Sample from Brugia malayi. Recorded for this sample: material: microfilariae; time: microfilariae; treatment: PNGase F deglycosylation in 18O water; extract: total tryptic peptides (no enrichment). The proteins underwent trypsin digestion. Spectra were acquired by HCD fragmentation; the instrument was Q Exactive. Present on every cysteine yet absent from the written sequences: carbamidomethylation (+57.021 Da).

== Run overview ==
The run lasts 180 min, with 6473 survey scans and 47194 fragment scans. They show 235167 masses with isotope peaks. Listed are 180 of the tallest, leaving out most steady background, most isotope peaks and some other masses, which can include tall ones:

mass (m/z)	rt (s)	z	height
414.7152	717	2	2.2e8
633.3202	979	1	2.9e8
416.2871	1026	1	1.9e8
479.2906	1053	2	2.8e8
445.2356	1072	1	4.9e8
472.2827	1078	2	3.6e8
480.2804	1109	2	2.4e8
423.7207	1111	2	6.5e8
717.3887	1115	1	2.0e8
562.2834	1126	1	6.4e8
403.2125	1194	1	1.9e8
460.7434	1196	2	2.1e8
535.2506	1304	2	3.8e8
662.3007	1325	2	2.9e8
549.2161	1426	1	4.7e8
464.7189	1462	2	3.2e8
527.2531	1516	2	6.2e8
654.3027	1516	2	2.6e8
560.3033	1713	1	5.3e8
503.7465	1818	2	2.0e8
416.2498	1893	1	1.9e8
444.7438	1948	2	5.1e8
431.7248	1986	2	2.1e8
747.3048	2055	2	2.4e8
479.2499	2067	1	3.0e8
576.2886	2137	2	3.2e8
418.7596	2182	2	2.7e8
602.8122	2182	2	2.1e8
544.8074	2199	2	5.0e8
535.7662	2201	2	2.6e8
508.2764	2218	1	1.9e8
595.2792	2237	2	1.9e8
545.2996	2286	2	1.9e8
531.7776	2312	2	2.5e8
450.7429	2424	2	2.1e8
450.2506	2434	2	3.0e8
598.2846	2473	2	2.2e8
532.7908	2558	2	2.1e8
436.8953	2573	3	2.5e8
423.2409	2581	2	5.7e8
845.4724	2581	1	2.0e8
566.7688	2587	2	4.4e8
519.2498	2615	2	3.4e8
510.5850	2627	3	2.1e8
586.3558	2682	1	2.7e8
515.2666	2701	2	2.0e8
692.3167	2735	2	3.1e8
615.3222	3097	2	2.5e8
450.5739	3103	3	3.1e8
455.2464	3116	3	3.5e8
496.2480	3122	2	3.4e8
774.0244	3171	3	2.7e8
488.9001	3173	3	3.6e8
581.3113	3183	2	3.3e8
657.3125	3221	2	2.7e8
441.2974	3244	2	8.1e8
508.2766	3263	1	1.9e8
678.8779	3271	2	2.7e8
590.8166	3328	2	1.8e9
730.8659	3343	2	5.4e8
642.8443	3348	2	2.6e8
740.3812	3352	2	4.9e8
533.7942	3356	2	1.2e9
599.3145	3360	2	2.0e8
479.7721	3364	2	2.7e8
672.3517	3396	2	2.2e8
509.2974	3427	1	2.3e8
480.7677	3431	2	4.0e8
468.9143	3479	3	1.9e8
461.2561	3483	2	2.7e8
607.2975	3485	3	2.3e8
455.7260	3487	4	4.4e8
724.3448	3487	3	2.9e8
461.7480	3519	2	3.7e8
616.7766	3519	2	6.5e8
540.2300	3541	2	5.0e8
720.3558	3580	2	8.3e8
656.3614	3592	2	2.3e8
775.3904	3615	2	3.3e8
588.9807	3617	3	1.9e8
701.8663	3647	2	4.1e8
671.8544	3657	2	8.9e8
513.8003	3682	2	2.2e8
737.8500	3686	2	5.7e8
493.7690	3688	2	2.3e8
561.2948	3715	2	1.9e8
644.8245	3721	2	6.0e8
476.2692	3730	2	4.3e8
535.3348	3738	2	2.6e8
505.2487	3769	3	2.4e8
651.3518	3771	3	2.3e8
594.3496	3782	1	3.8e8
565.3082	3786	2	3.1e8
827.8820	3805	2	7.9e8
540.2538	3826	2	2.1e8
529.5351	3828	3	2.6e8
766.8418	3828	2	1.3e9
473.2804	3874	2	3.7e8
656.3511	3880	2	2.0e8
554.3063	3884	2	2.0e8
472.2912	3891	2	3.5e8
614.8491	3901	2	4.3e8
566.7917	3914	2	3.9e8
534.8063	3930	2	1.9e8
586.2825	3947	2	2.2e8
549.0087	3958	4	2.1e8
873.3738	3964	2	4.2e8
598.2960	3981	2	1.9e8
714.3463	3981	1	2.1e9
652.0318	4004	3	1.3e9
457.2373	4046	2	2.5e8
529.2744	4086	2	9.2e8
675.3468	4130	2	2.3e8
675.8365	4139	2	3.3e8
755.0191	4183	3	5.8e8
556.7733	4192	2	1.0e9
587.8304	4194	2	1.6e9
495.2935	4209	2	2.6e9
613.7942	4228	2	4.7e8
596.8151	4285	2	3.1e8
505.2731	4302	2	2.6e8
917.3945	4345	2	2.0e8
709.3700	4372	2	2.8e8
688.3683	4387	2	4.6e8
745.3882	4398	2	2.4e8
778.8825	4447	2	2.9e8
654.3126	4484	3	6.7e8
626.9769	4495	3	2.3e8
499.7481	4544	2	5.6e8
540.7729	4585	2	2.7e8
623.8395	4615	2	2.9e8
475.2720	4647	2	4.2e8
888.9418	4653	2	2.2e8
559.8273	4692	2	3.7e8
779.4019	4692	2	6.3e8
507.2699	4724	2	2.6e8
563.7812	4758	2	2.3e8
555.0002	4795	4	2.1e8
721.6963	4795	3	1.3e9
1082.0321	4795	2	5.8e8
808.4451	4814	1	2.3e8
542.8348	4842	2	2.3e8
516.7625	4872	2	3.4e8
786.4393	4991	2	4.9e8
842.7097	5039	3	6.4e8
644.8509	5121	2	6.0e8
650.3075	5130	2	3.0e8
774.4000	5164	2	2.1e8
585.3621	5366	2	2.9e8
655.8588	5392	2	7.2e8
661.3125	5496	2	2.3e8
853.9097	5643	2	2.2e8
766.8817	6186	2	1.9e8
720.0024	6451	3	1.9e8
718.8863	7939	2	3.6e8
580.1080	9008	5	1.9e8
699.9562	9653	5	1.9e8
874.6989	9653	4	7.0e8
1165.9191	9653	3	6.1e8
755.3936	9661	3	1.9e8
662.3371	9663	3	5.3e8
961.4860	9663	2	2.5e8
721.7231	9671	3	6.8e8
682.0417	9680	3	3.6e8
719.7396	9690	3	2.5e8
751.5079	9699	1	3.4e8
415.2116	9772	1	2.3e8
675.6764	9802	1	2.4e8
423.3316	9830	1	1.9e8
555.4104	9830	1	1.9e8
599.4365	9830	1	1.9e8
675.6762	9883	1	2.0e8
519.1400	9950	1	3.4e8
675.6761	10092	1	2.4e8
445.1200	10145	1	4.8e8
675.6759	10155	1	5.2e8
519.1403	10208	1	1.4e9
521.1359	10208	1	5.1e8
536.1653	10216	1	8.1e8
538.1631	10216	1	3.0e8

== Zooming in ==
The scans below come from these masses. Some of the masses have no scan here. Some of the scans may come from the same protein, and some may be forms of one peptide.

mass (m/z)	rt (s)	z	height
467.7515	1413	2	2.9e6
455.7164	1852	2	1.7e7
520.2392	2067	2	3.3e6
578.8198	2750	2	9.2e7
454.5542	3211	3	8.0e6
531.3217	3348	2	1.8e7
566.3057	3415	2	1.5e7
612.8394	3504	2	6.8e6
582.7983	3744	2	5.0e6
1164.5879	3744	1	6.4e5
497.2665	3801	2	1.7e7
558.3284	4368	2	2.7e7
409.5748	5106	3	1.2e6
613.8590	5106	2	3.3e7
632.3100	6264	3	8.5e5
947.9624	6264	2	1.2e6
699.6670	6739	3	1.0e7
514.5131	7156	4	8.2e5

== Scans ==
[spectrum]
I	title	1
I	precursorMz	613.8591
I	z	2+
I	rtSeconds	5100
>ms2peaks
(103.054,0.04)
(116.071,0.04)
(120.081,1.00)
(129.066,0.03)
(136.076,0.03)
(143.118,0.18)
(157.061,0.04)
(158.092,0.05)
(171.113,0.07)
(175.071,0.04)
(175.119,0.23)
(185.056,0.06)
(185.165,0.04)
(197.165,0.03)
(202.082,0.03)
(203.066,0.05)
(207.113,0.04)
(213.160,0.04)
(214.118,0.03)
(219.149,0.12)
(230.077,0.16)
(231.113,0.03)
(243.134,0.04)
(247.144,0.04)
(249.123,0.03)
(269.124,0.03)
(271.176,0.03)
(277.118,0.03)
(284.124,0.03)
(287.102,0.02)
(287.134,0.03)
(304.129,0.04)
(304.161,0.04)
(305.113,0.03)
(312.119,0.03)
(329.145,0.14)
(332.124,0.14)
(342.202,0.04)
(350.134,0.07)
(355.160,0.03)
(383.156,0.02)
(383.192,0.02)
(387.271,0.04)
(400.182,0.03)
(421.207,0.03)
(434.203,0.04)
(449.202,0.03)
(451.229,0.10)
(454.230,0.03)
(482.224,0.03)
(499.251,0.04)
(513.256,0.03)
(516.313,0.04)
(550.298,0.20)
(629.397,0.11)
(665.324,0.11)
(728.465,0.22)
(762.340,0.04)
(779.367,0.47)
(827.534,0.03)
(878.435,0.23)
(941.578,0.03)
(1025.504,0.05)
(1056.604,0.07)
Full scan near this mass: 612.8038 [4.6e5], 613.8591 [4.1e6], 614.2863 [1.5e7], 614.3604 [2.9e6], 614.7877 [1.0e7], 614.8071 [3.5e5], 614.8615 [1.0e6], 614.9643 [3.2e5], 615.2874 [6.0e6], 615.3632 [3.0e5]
Matched peaks: a2 at 143.118, y1-NH3 at 158.092, b2 at 171.113, y1 at 175.119, y2-NH3 at 271.176, int VDN at 329.145, int VLE at 342.202, b4-NH3 at 383.156, y3 at 387.271, b4 at 400.182, b5-NH3 at 482.224, b5 at 499.251, y4 at 516.313, y5 at 629.397, y6 at 728.465, y7 at 827.534, y8 at 941.578, y9 at 1056.604
Peptide: AVDNVVLEVIR, 99%
Protein: Large ribosomal subunit protein eL6 (Bma-rpl-6, A0A0H5SB29)

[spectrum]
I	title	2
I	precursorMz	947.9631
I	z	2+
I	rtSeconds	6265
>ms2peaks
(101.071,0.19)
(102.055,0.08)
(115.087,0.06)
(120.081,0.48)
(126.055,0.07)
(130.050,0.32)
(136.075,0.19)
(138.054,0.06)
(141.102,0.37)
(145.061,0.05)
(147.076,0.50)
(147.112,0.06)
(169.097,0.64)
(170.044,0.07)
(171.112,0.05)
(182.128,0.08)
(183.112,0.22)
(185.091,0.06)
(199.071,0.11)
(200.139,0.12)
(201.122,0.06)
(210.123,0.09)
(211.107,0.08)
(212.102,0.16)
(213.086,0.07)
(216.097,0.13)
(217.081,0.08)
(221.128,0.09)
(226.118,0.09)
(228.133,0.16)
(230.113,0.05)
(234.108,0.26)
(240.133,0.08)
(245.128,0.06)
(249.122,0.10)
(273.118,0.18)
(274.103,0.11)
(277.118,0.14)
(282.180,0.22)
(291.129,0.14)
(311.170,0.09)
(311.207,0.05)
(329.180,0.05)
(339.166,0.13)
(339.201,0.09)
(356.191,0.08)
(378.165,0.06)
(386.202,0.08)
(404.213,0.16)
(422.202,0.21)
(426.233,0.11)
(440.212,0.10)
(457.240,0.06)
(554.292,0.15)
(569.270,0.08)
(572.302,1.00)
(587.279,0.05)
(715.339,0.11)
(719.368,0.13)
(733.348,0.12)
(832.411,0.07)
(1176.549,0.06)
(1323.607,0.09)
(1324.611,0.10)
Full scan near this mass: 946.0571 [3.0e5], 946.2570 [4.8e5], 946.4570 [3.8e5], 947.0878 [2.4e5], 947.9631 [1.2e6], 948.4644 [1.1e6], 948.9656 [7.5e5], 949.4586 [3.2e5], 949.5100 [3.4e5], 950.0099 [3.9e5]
Matched peaks: a1 at 101.071, E immonium at 102.055, F immonium at 120.081, y1-NH3 at 130.050, int PA-CO at 141.102, int GS at 145.061, y1 at 147.076, int PA at 169.097, int LG at 171.112, a2 at 200.139, b2-H2O at 210.123, b2-NH3 at 211.107, int QT-H2O at 212.102, y2-H2O at 216.097, y2-NH3 at 217.081, int TF-CO at 221.128, b2 at 228.133, int QT at 230.113, y2 at 234.108, int FP at 245.128, int TF at 249.122, y3-H2O at 273.118, y3-NH3 at 274.103, int FE at 277.118, int PAL at 282.180, y3 at 291.129, int VQT-H2O at 311.170, int VQT at 329.180, b3-NH3 at 339.166, int PALG at 339.201, b3 at 356.191, int TFE at 378.165, y4-H2O at 386.202, y4 at 404.213, int PALGS at 426.233, b4-NH3 at 440.212, b4 at 457.240, y6-H2O at 554.292, y6 at 572.302, b5-NH3 at 587.279, b6-H2O at 715.339, y7 at 719.368, b6 at 733.348, b7 at 832.411, b11 at 1176.549, b12 at 1323.607, b12 13C at 1324.611
Peptide: QVQTFEVSADAFPALGSQ, 99%
Protein: BMA-VIG-1 (Bma-vig-1, A0A0H5S2C6)

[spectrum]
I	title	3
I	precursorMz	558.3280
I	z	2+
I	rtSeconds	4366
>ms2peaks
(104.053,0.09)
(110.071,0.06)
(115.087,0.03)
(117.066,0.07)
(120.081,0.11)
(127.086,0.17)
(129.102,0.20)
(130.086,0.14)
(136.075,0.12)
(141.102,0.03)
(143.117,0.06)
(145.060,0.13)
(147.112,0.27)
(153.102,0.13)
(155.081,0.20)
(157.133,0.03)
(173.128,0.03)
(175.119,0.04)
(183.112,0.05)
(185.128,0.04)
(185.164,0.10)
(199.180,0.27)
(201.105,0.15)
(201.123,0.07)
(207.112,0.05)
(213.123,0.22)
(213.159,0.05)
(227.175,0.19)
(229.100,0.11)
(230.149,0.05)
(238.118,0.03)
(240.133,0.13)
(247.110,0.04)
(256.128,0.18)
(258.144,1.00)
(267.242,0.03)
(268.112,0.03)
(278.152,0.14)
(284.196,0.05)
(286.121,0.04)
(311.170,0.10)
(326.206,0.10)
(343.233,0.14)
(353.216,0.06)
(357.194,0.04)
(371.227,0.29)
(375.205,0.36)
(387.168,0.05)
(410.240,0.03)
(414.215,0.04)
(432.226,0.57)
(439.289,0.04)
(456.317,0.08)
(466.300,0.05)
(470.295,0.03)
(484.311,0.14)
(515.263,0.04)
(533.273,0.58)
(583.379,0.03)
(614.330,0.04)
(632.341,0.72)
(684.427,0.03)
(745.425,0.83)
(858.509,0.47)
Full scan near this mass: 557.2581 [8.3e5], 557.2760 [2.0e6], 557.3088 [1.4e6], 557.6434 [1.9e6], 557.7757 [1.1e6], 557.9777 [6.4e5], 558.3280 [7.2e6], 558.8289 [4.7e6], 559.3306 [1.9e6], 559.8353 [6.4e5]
Matched peaks: M immonium at 104.053, a2 at 117.066, int GP-CO at 127.086, y1-H2O at 129.102, y1-NH3 at 130.086, b2 at 145.060, y1 at 147.112, int GP at 155.081, int VT-CO at 173.128, int VT-H2O at 183.112, int LV-CO at 185.164, int LL-CO at 199.180, int PM-CO at 201.105, int VT at 201.123, int LV at 213.159, int LL at 227.175, int PM at 229.100, a3 at 230.149, int TGP-H2O at 238.118, b3-H2O at 240.133, int TGP at 256.128, b3 at 258.144, y2 at 278.152, int GLL at 284.196, int GPM at 286.121, a4 at 343.233, b4-H2O at 353.216, y3-H2O at 357.194, b4 at 371.227, y3 at 375.205, int TGPM at 387.168, y4-H2O at 414.215, y4 at 432.226, a5 at 456.317, b5-H2O at 466.300, b5 at 484.311, y5-H2O at 515.263, y5 at 533.273, b6 at 583.379, y6-H2O at 614.330, y6 at 632.341, b7 at 684.427, y7 at 745.425, y8 at 858.509
Peptide: SGLLLVTGPMK, 99%
Protein: Large ribosomal subunit protein eL6 (Bma-rpl-6, A0A0H5SB29)

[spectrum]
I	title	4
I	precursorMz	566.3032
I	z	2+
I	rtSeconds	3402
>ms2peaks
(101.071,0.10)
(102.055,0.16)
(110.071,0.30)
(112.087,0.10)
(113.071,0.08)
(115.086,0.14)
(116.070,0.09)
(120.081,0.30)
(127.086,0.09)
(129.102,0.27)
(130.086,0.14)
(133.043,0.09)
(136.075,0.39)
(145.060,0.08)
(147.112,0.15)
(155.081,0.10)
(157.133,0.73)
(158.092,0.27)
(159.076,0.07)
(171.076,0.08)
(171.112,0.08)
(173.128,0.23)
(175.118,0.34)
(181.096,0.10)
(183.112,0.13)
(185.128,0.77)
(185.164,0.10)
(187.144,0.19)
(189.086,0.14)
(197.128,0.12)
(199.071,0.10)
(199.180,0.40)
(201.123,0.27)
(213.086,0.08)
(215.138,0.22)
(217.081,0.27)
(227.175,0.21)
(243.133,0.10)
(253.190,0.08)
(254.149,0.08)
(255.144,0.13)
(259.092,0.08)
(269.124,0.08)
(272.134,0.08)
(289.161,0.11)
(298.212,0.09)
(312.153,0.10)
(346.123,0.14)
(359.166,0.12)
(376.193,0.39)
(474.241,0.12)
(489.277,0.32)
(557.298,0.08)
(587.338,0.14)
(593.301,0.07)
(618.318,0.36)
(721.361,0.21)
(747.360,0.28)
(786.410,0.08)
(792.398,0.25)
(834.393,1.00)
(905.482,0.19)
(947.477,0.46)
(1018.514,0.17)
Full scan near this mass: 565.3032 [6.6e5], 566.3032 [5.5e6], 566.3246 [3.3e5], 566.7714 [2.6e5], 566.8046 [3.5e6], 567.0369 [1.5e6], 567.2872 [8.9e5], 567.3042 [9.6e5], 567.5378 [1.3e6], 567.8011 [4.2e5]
Matched peaks: E immonium at 102.055, R-NH3 immonium at 112.087, int SG at 145.060, a2 at 157.133, y1-NH3 at 158.092, int LS-CO at 173.128, y1 at 175.118, int LS-H2O at 183.112, b2 at 185.128, int SE-CO at 189.086, int SE-H2O at 199.071, int LS at 201.123, int EL-CO at 215.138, int SE at 217.081, int EL at 243.133, int EE at 259.092, y3-NH3 at 272.134, y3 at 289.161, b3 at 298.212, int SEE at 346.123, y4-NH3 at 359.166, y4 at 376.193, y9++ at 474.241, y5 at 489.277, precursor-H2O++ at 557.298, y6 at 618.318, y7 at 747.360, y8 at 834.393, y9 at 947.477, y10 at 1018.514
Peptide: LALSEELSGGR, 99%
Protein: Actin-related protein 3 (bma-arx-1, A0A0H5S060)

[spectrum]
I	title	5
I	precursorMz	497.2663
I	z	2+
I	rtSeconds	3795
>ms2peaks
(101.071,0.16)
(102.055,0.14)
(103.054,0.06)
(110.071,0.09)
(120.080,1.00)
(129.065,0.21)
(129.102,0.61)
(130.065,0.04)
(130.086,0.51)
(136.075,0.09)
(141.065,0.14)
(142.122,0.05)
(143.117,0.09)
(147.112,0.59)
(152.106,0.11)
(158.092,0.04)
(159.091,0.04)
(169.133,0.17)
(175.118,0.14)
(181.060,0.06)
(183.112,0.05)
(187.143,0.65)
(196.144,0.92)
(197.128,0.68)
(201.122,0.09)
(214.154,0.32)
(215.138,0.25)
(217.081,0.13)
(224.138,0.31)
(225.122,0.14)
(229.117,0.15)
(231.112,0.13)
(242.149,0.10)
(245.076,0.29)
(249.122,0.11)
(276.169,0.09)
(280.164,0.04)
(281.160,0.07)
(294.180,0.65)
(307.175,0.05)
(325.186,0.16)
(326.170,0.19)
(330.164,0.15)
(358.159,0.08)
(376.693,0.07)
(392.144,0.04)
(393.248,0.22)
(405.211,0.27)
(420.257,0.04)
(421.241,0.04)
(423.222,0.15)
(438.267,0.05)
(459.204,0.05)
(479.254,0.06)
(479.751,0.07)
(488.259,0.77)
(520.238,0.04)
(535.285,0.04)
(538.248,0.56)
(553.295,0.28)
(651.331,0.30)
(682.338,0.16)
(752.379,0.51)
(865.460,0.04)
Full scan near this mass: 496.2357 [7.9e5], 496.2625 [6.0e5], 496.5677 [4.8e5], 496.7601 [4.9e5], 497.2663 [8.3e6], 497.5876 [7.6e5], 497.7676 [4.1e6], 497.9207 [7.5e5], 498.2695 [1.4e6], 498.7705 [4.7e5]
Matched peaks: a1 at 101.071, E immonium at 102.055, F immonium at 120.080, y1-H2O at 129.102, y1-NH3 at 130.086, y1 at 147.112, int LT-CO at 187.143, int LT-H2O at 197.128, int LD-CO at 201.122, a2 at 214.154, int LT at 215.138, int DE-CO at 217.081, b2-H2O at 224.138, b2-NH3 at 225.122, int LD at 229.117, b2 at 242.149, int DE at 245.076, y2-H2O at 276.169, y2 at 294.180, b3-H2O at 325.186, y5++ at 326.170, int TLD at 330.164, int LDE at 358.159, y6++ at 376.693, int DEF at 392.144, y3-H2O at 405.211, y3 at 423.222, b4-H2O at 438.267, int TLDE at 459.204, precursor-H2O++ at 488.259, y4-H2O at 520.238, y4 at 538.248, b5-H2O at 553.295, y5 at 651.331, b6-H2O at 682.338, y6 at 752.379, y7 at 865.460
Peptide: QLTLDEFK, 98%
Protein: BMA-VIG-1 (Bma-vig-1, A0A0H5S2C6)

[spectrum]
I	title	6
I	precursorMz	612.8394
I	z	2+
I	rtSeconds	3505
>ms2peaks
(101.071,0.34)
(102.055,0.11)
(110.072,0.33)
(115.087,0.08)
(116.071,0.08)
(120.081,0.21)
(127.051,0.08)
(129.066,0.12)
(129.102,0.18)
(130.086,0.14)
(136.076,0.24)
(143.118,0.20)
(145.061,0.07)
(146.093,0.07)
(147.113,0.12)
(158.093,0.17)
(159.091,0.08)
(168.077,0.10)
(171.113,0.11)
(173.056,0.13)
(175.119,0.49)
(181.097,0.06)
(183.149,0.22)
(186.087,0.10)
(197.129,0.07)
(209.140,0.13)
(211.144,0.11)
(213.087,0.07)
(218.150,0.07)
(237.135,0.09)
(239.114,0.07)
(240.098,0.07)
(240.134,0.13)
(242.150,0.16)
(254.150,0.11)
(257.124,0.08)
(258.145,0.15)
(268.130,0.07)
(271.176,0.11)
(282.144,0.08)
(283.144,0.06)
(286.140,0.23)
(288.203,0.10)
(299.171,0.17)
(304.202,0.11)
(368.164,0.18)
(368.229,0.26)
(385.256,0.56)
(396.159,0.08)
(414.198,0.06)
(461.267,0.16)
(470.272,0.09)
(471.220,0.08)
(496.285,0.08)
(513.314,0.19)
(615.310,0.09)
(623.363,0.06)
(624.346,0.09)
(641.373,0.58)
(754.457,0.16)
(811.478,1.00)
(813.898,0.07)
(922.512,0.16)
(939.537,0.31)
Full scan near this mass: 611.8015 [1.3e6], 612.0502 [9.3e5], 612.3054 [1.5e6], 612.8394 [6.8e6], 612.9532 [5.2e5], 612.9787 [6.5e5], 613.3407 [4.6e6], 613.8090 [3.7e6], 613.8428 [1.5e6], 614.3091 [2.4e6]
Matched peaks: Q immonium at 101.071, int GL-CO at 143.118, a2 at 145.061, y1-NH3 at 158.093, int GL at 171.113, b2 at 173.056, y1 at 175.119, int PL-CO at 183.149, int QG at 186.087, int PL at 211.144, int LQ at 242.150, int QQ at 257.124, a3 at 258.145, b3-H2O at 268.130, y2-NH3 at 271.176, b3 at 286.140, y2 at 288.203, int GLQ at 299.171, y3-NH3 at 368.229, y3 at 385.256, b4 at 414.198, y8++ at 470.272, b5 at 471.220, y4-NH3 at 496.285, y4 at 513.314, y5-NH3 at 624.346, y5 at 641.373, y6 at 754.457, y7 at 811.478, y8-NH3 at 922.512, y8 at 939.537
Peptide: DGLQGIQQPLR, 99%
Protein: PID domain-containing protein (Bm7926, A0A4E9FCV7)

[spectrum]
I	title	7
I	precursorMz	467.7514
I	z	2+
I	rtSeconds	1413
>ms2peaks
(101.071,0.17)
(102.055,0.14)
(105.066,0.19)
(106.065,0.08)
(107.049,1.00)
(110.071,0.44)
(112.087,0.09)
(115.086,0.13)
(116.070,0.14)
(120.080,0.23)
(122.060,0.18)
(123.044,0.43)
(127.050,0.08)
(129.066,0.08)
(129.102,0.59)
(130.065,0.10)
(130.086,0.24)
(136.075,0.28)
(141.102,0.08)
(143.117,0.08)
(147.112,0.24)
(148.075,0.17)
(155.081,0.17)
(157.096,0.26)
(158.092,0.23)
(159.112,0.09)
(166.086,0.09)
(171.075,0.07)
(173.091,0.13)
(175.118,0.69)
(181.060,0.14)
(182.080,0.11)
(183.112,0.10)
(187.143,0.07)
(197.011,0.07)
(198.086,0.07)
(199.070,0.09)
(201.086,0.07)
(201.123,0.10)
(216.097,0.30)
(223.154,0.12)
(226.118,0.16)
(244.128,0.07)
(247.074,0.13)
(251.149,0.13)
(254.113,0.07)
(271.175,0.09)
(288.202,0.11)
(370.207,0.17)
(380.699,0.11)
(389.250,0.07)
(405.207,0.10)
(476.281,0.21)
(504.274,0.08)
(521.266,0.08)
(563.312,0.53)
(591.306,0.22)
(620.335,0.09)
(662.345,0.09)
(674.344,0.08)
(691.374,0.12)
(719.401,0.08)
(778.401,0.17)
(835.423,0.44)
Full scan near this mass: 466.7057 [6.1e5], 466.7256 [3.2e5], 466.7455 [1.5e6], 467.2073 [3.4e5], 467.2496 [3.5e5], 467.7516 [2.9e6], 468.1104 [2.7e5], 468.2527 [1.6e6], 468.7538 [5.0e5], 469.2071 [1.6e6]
Matched peaks: Q immonium at 101.071, R-NH3 immonium at 112.087, a2 at 129.102, b2 at 157.096, y1-NH3 at 158.092, y1 at 175.118, b3-H2O at 226.118, b3 at 244.128, y2-NH3 at 271.175, y2 at 288.202, y7-H2O++ at 380.699, y3 at 389.250, y4 at 476.281, y5 at 563.312, y6-NH3 at 674.344, y6 at 691.374, y7 at 778.401, y8 at 835.423
Peptide: VGSQSSTLR, 99%
Protein: Actin-related protein 3 (bma-arx-1, A0A0H5S060)

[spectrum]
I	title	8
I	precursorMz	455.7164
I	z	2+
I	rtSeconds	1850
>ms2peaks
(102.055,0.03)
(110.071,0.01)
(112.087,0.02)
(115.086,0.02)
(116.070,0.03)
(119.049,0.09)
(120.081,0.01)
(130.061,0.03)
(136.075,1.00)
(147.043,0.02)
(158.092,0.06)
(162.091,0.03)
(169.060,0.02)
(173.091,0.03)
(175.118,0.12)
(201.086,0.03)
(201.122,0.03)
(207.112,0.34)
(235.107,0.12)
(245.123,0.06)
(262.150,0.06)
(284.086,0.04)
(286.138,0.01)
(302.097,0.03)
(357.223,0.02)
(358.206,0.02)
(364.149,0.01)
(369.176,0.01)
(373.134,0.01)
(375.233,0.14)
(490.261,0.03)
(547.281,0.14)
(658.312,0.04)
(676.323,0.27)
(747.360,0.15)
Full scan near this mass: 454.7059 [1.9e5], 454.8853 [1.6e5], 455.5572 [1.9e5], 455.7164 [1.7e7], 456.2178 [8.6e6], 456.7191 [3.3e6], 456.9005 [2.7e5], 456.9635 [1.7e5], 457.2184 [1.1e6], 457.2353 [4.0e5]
Matched peaks: E immonium at 102.055, R-NH3 immonium at 112.087, Y immonium at 136.075, y1-NH3 at 158.092, int AE-CO at 173.091, y1 at 175.118, int AE at 201.086, int LS at 201.122, a2 at 207.112, b2 at 235.107, y2-NH3 at 245.123, y2 at 262.150, int EGD-H2O at 284.086, int GDL at 286.138, int EGD at 302.097, y3-H2O at 357.223, y3-NH3 at 358.206, b3 at 364.149, int AEGD at 373.134, y3 at 375.233, y4 at 490.261, y5 at 547.281, y6-H2O at 658.312, y6 at 676.323, y7 at 747.360
Peptide: YAEGDLSR, 99%
Protein: Papain family cysteine protease containing protein (Bm8172, A0A4E9FW17)

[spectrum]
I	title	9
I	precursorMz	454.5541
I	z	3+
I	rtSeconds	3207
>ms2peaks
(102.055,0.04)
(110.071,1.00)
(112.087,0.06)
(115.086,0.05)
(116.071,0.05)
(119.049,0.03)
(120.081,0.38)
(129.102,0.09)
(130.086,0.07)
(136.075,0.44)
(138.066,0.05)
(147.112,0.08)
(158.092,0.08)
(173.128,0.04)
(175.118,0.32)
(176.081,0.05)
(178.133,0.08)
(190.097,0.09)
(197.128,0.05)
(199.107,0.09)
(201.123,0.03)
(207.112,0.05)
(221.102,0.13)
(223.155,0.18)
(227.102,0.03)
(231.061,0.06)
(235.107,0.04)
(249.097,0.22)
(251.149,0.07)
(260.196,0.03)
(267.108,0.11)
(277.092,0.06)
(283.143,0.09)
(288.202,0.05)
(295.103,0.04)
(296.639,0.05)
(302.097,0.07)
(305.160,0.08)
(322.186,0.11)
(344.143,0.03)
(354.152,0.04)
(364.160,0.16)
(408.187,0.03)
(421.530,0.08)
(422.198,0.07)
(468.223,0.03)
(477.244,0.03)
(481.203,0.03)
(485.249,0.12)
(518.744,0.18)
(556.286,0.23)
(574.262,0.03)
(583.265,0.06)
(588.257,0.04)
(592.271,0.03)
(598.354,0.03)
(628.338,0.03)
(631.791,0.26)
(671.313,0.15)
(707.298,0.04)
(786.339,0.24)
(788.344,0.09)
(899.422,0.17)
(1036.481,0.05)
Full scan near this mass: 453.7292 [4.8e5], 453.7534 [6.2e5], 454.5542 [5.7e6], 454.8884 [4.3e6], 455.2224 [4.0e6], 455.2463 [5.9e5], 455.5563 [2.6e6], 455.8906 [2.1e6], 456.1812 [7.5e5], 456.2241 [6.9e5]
Matched peaks: E immonium at 102.055, H immonium at 110.071, R-NH3 immonium at 112.087, F immonium at 120.081, Y immonium at 136.075, y1-NH3 at 158.092, y1 at 175.118, b2 at 197.128, int PE-CO at 199.107, int AY-CO at 207.112, int HI-CO at 223.155, int PE at 227.102, int DD at 231.061, int AY at 235.107, int EH-H2O at 249.097, int HI at 251.149, int EH at 267.108, int DDA at 302.097, y2-NH3 at 305.160, y2 at 322.186, int IDD at 344.143, int PEH at 364.160, y10+++ at 421.530, y3-NH3 at 468.223, int PEHI at 477.244, int HIDD at 481.203, y3 at 485.249, y8++ at 518.744, y4 at 556.286, y9-H2O++ at 574.262, y9++ at 583.265, int PEHID at 592.271, y10++ at 631.791, y5 at 671.313, int PEHIDD at 707.298, y6 at 786.339, y7 at 899.422, y8 at 1036.481
Peptide: VPEHIDDAYFR, 99%
Protein: Large ribosomal subunit protein eL6 (Bma-rpl-6, A0A0H5SB29)

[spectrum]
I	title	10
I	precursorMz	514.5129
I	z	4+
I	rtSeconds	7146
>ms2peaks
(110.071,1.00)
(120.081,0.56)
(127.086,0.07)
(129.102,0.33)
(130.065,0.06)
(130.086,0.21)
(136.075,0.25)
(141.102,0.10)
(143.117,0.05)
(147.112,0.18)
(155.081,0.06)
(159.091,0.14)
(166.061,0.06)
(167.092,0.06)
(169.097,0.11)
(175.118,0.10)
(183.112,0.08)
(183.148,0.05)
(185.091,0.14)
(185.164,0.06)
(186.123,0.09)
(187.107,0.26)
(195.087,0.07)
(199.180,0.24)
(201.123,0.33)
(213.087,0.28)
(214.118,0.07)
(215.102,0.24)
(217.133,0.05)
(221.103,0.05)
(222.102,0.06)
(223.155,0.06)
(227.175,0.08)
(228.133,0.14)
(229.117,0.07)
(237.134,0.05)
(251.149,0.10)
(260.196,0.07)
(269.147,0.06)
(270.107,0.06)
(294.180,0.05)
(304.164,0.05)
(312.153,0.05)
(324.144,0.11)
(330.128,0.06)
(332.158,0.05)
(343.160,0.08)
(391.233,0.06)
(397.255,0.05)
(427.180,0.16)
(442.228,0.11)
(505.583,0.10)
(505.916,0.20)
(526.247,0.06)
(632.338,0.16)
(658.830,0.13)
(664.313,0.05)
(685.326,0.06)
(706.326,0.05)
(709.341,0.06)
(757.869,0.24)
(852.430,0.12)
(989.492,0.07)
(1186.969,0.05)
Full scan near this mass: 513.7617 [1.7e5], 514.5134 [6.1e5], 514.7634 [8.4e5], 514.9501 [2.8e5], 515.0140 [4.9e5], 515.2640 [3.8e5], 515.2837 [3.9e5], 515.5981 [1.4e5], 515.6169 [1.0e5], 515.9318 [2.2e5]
Matched peaks: no ion series assigned
Peptide: unassigned

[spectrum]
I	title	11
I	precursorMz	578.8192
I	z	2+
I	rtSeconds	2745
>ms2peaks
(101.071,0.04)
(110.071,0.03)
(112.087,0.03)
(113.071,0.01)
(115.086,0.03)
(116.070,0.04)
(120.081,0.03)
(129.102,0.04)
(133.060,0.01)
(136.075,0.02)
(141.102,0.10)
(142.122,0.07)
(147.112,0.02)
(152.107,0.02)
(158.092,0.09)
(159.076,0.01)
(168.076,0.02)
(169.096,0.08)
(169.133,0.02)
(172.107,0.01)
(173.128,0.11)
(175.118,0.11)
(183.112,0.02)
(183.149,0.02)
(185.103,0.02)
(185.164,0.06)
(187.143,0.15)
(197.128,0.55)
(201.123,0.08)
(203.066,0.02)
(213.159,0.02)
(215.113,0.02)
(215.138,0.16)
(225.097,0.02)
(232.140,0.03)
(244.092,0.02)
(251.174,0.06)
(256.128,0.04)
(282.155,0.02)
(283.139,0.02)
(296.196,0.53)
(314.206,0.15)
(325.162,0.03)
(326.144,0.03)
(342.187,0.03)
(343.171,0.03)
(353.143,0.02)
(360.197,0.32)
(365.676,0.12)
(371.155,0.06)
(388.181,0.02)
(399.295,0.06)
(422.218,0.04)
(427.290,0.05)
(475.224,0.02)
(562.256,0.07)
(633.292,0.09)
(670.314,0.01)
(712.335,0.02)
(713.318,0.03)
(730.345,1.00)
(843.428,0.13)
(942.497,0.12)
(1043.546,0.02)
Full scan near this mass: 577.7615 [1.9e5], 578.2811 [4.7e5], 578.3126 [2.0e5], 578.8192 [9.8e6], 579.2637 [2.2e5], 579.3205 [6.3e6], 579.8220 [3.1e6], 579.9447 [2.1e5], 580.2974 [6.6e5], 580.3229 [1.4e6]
Matched peaks: Q immonium at 101.071, R-NH3 immonium at 112.087, int PA-CO at 141.102, y1-NH3 at 158.092, int AS at 159.076, int PA at 169.096, int TV-CO at 173.128, y1 at 175.118, int TV-H2O at 183.112, int VL-CO at 185.164, a2 at 187.143, b2-H2O at 197.128, int TV at 201.123, int SD at 203.066, int VL at 213.159, y2-NH3 at 215.113, b2 at 215.138, y2 at 232.140, int DQ at 244.092, int PAS at 256.128, b3-H2O at 296.196, b3 at 314.206, y3-H2O at 342.187, y3-NH3 at 343.171, y3 at 360.197, y7++ at 365.676, int PASD at 371.155, a4 at 399.295, y8++ at 422.218, b4 at 427.290, y4 at 475.224, y5 at 562.256, y6 at 633.292, y7-H2O at 712.335, y7-NH3 at 713.318, y7 at 730.345, y8 at 843.428, y9 at 942.497, y10 at 1043.546
Peptide: ITVLPASDQGR, 99%
Protein: Papain family cysteine protease containing protein (Bm8172, A0A4E9FW17)

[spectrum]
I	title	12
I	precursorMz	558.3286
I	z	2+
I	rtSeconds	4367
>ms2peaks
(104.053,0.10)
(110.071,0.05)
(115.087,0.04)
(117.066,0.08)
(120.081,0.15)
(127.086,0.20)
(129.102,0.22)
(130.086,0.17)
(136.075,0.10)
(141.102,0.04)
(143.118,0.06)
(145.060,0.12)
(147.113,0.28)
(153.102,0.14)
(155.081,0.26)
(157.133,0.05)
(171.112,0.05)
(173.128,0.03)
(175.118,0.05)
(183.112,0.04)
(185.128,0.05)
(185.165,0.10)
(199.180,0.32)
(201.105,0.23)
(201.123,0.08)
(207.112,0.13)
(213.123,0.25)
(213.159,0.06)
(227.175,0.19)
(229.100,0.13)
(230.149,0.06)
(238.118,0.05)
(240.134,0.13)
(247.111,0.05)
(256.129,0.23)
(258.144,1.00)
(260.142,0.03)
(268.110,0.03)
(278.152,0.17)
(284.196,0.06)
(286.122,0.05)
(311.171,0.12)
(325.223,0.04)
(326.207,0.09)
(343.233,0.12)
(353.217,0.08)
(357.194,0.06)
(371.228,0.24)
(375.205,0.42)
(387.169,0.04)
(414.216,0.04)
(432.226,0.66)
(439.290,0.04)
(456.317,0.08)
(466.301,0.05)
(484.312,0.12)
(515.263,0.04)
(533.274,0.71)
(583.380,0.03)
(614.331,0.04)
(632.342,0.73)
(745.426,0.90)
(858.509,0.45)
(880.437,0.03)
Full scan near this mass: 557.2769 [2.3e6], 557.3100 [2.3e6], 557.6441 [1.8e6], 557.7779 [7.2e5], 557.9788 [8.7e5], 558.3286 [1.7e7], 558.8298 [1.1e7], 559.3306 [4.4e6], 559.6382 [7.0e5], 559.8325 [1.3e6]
Same precursor as scan 3 and at about the same time. Recurring here: that scan's y1, y2, y3, y4, y5, y6, y7 and y8.
Matched peaks: M immonium at 104.053, a2 at 117.066, int GP-CO at 127.086, y1-H2O at 129.102, y1-NH3 at 130.086, int GL-CO at 143.118, b2 at 145.060, y1 at 147.113, int GP at 155.081, int GL at 171.112, int VT-CO at 173.128, int VT-H2O at 183.112, int LV-CO at 185.165, int LL-CO at 199.180, int PM-CO at 201.105, int VT at 201.123, int LV at 213.159, int LL at 227.175, int PM at 229.100, a3 at 230.149, int TGP-H2O at 238.118, b3-H2O at 240.134, int TGP at 256.129, b3 at 258.144, y2-H2O at 260.142, y2 at 278.152, int GLL at 284.196, int GPM at 286.122, a4 at 343.233, b4-H2O at 353.217, y3-H2O at 357.194, b4 at 371.228, y3 at 375.205, int TGPM at 387.169, y4-H2O at 414.216, y4 at 432.226, a5 at 456.317, b5-H2O at 466.301, b5 at 484.312, y5-H2O at 515.263, y5 at 533.274, b6 at 583.380, y6-H2O at 614.331, y6 at 632.342, y7 at 745.426, y8 at 858.509
Peptide: SGLLLVTGPMK, 99%
Protein: Large ribosomal subunit protein eL6 (Bma-rpl-6, A0A0H5SB29)

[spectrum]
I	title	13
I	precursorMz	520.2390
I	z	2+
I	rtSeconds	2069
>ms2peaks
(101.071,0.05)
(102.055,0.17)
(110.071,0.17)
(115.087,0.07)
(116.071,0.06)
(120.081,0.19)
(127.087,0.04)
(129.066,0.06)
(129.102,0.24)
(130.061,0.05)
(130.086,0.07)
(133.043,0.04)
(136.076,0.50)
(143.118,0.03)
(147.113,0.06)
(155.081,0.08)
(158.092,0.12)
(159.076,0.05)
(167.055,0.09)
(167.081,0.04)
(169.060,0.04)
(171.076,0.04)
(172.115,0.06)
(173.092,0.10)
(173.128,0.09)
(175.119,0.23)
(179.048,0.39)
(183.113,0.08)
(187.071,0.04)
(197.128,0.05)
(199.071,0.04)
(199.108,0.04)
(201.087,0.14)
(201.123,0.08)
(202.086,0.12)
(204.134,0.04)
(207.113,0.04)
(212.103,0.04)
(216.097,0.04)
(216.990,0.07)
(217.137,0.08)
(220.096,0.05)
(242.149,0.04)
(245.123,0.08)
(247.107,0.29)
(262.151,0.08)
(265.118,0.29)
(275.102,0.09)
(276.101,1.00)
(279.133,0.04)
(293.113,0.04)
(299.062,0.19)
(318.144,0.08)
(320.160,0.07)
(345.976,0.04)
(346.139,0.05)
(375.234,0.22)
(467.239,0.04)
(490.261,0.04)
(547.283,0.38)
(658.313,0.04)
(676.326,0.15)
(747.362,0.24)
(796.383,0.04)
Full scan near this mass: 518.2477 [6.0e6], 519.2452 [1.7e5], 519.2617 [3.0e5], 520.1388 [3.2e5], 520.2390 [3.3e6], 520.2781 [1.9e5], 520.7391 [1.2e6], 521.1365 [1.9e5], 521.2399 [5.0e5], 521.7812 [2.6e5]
Compared with scan 8, the neutral mass is about 129.05 Da heavier. The peaks in common include that scan's y1, y2, y3, y4, y5, y6 and y7.
Matched peaks: a1 at 102.055, Y immonium at 136.076, y1-NH3 at 158.092, y1 at 175.119, y2-NH3 at 245.123, y2 at 262.151, a2 at 265.118, b2-H2O at 275.102, b2 at 293.113, b3-H2O at 346.139, y3 at 375.234, y4 at 490.261, y5 at 547.283, y6-H2O at 658.313, y6 at 676.326, y7 at 747.362
Peptide: EYAEGDLSR, 99%
Protein: Papain family cysteine protease containing protein (Bm8172, A0A4E9FW17)

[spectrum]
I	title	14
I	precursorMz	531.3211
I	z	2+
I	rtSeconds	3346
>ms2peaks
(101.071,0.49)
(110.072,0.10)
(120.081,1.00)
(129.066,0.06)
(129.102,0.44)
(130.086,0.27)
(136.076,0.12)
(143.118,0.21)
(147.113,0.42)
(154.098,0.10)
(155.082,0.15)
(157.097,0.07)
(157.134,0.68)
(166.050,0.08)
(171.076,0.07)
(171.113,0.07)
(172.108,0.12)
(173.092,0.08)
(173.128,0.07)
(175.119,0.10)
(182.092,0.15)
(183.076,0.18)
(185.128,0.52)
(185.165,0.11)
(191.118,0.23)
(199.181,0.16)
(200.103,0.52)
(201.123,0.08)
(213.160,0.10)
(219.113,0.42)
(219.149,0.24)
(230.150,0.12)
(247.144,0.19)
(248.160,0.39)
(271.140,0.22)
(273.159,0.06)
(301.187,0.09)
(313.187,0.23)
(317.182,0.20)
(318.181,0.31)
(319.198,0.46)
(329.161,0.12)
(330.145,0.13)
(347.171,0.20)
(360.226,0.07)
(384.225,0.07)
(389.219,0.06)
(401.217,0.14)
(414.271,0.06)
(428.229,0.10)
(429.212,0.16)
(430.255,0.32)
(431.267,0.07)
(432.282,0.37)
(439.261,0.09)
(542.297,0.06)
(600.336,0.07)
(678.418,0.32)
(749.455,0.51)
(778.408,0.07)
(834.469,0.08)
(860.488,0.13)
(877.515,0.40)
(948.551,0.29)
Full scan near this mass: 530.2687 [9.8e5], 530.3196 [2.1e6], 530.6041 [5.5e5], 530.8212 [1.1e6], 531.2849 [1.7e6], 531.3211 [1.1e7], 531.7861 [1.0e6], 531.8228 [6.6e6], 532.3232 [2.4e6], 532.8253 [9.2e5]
Matched peaks: Q immonium at 101.071, F immonium at 120.081, y1-H2O at 129.102, y1-NH3 at 130.086, y1 at 147.113, int AT-H2O at 155.082, a2 at 157.134, int AQ-CO at 172.108, int AT at 173.092, b2 at 185.128, int VI-CO at 185.165, int AF-CO at 191.118, int AQ at 200.103, int VI at 213.160, int AF at 219.113, int FV-CO at 219.149, y2-H2O at 230.150, int FV at 247.144, y2 at 248.160, int AQA at 271.140, y3-H2O at 301.187, b3 at 313.187, int AFV at 318.181, y3 at 319.198, int QAF at 347.171, int FVI at 360.226, b4 at 384.225, y4-H2O at 414.271, y8-H2O++ at 430.255, int AFVI at 431.267, y4 at 432.282, y8++ at 439.261, y6 at 678.418, y7 at 749.455, y8-NH3 at 860.488, y8 at 877.515, y9 at 948.551
Peptide: IAQAFVIATK, 99%
Protein: Large ribosomal subunit protein eL6 (Bma-rpl-6, A0A0H5SB29)

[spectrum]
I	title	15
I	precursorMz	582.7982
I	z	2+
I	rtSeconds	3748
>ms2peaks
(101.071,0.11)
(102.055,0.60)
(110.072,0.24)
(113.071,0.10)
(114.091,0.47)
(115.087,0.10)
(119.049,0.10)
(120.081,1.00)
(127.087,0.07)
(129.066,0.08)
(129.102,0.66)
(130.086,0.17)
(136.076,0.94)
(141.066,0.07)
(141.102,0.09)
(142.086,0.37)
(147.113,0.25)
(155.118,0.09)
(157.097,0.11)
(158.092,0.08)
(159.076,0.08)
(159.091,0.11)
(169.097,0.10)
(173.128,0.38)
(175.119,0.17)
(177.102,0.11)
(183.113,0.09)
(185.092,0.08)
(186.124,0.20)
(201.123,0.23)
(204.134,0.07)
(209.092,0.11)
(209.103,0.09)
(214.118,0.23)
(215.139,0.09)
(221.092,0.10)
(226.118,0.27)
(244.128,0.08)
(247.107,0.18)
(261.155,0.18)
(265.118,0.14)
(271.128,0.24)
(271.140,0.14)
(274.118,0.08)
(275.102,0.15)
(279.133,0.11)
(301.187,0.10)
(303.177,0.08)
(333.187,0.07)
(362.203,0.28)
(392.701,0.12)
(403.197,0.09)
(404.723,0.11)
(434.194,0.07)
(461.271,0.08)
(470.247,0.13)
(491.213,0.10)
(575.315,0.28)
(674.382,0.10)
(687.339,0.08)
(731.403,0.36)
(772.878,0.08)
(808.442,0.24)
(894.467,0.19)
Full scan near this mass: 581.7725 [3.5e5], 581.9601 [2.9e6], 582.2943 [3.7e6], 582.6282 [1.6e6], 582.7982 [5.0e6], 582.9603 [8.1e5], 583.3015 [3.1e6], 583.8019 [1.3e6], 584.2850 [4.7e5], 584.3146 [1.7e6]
Matched peaks: E immonium at 102.055, a1 at 114.091, y1-H2O at 129.102, y1-NH3 at 130.086, Y immonium at 136.076, b1 at 142.086, y1 at 147.113, y2-NH3 at 244.128, y2 at 261.155, b2 at 271.128, int GVN at 271.140, y3 at 362.203, b3 at 434.194, y4 at 461.271, b4 at 491.213, y5 at 575.315, y6 at 674.382, y7 at 731.403, y8 at 894.467
Peptide: (+42.01)-VEYGVNVTNK, 99%
Protein: BMA-VIG-1 (Bma-vig-1, A0A0H5S2C6)

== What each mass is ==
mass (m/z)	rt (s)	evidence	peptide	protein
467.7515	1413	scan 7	VGSQSSTLR	bma-arx-1
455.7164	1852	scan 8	YAEGDLSR	Papain family cysteine protease containing protein (A0A4E9FW17)
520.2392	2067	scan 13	EYAEGDLSR	Papain family cysteine protease containing protein (A0A4E9FW17)
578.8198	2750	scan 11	ITVLPASDQGR	Papain family cysteine protease containing protein (A0A4E9FW17)
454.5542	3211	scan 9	VPEHIDDAYFR	Bma-rpl-6
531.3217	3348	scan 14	IAQAFVIATK	Bma-rpl-6
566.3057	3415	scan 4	LALSEELSGGR	bma-arx-1
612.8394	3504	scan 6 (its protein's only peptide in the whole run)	DGLQGIQQPLR	PID domain-containing protein (A0A4E9FCV7) (rests on one peptide)
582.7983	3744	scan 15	(+42.01)-VEYGVNVTNK	Bma-vig-1
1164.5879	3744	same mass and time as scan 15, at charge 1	(+42.01)-VEYGVNVTNK	Bma-vig-1
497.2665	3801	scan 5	QLTLDEFK	Bma-vig-1
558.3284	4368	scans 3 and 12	SGLLLVTGPMK	Bma-rpl-6
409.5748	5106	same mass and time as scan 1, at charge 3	AVDNVVLEVIR	Bma-rpl-6
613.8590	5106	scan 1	AVDNVVLEVIR	Bma-rpl-6
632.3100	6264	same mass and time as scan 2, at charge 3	QVQTFEVSADAFPALGSQ	Bma-vig-1
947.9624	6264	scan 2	QVQTFEVSADAFPALGSQ	Bma-vig-1
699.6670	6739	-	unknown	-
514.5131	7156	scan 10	unknown	-

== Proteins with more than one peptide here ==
- Scans 1, 3, 9, 12 and 14: 4 peptides of Large ribosomal subunit protein eL6 (Bma-rpl-6, A0A0H5SB29). These scans cover residues 127-137, 146-155, 165-175 and 210-220 of its 249 residues.
- Scans 2, 5 and 15: 3 peptides of BMA-VIG-1 (Bma-vig-1, A0A0H5S2C6). These scans cover residues 2-11, 319-326 and 422-439 of its 439 residues.
- Scans 4 and 7: 2 peptides of Actin-related protein 3 (bma-arx-1, A0A0H5S060). These scans cover residues 42-50 and 353-363 of its 424 residues.
- Scans 8, 11 and 13: 3 peptides of Papain family cysteine protease containing protein (Bm8172, A0A4E9FW17). These scans cover residues 142-150 and 170-180 of its 367 residues.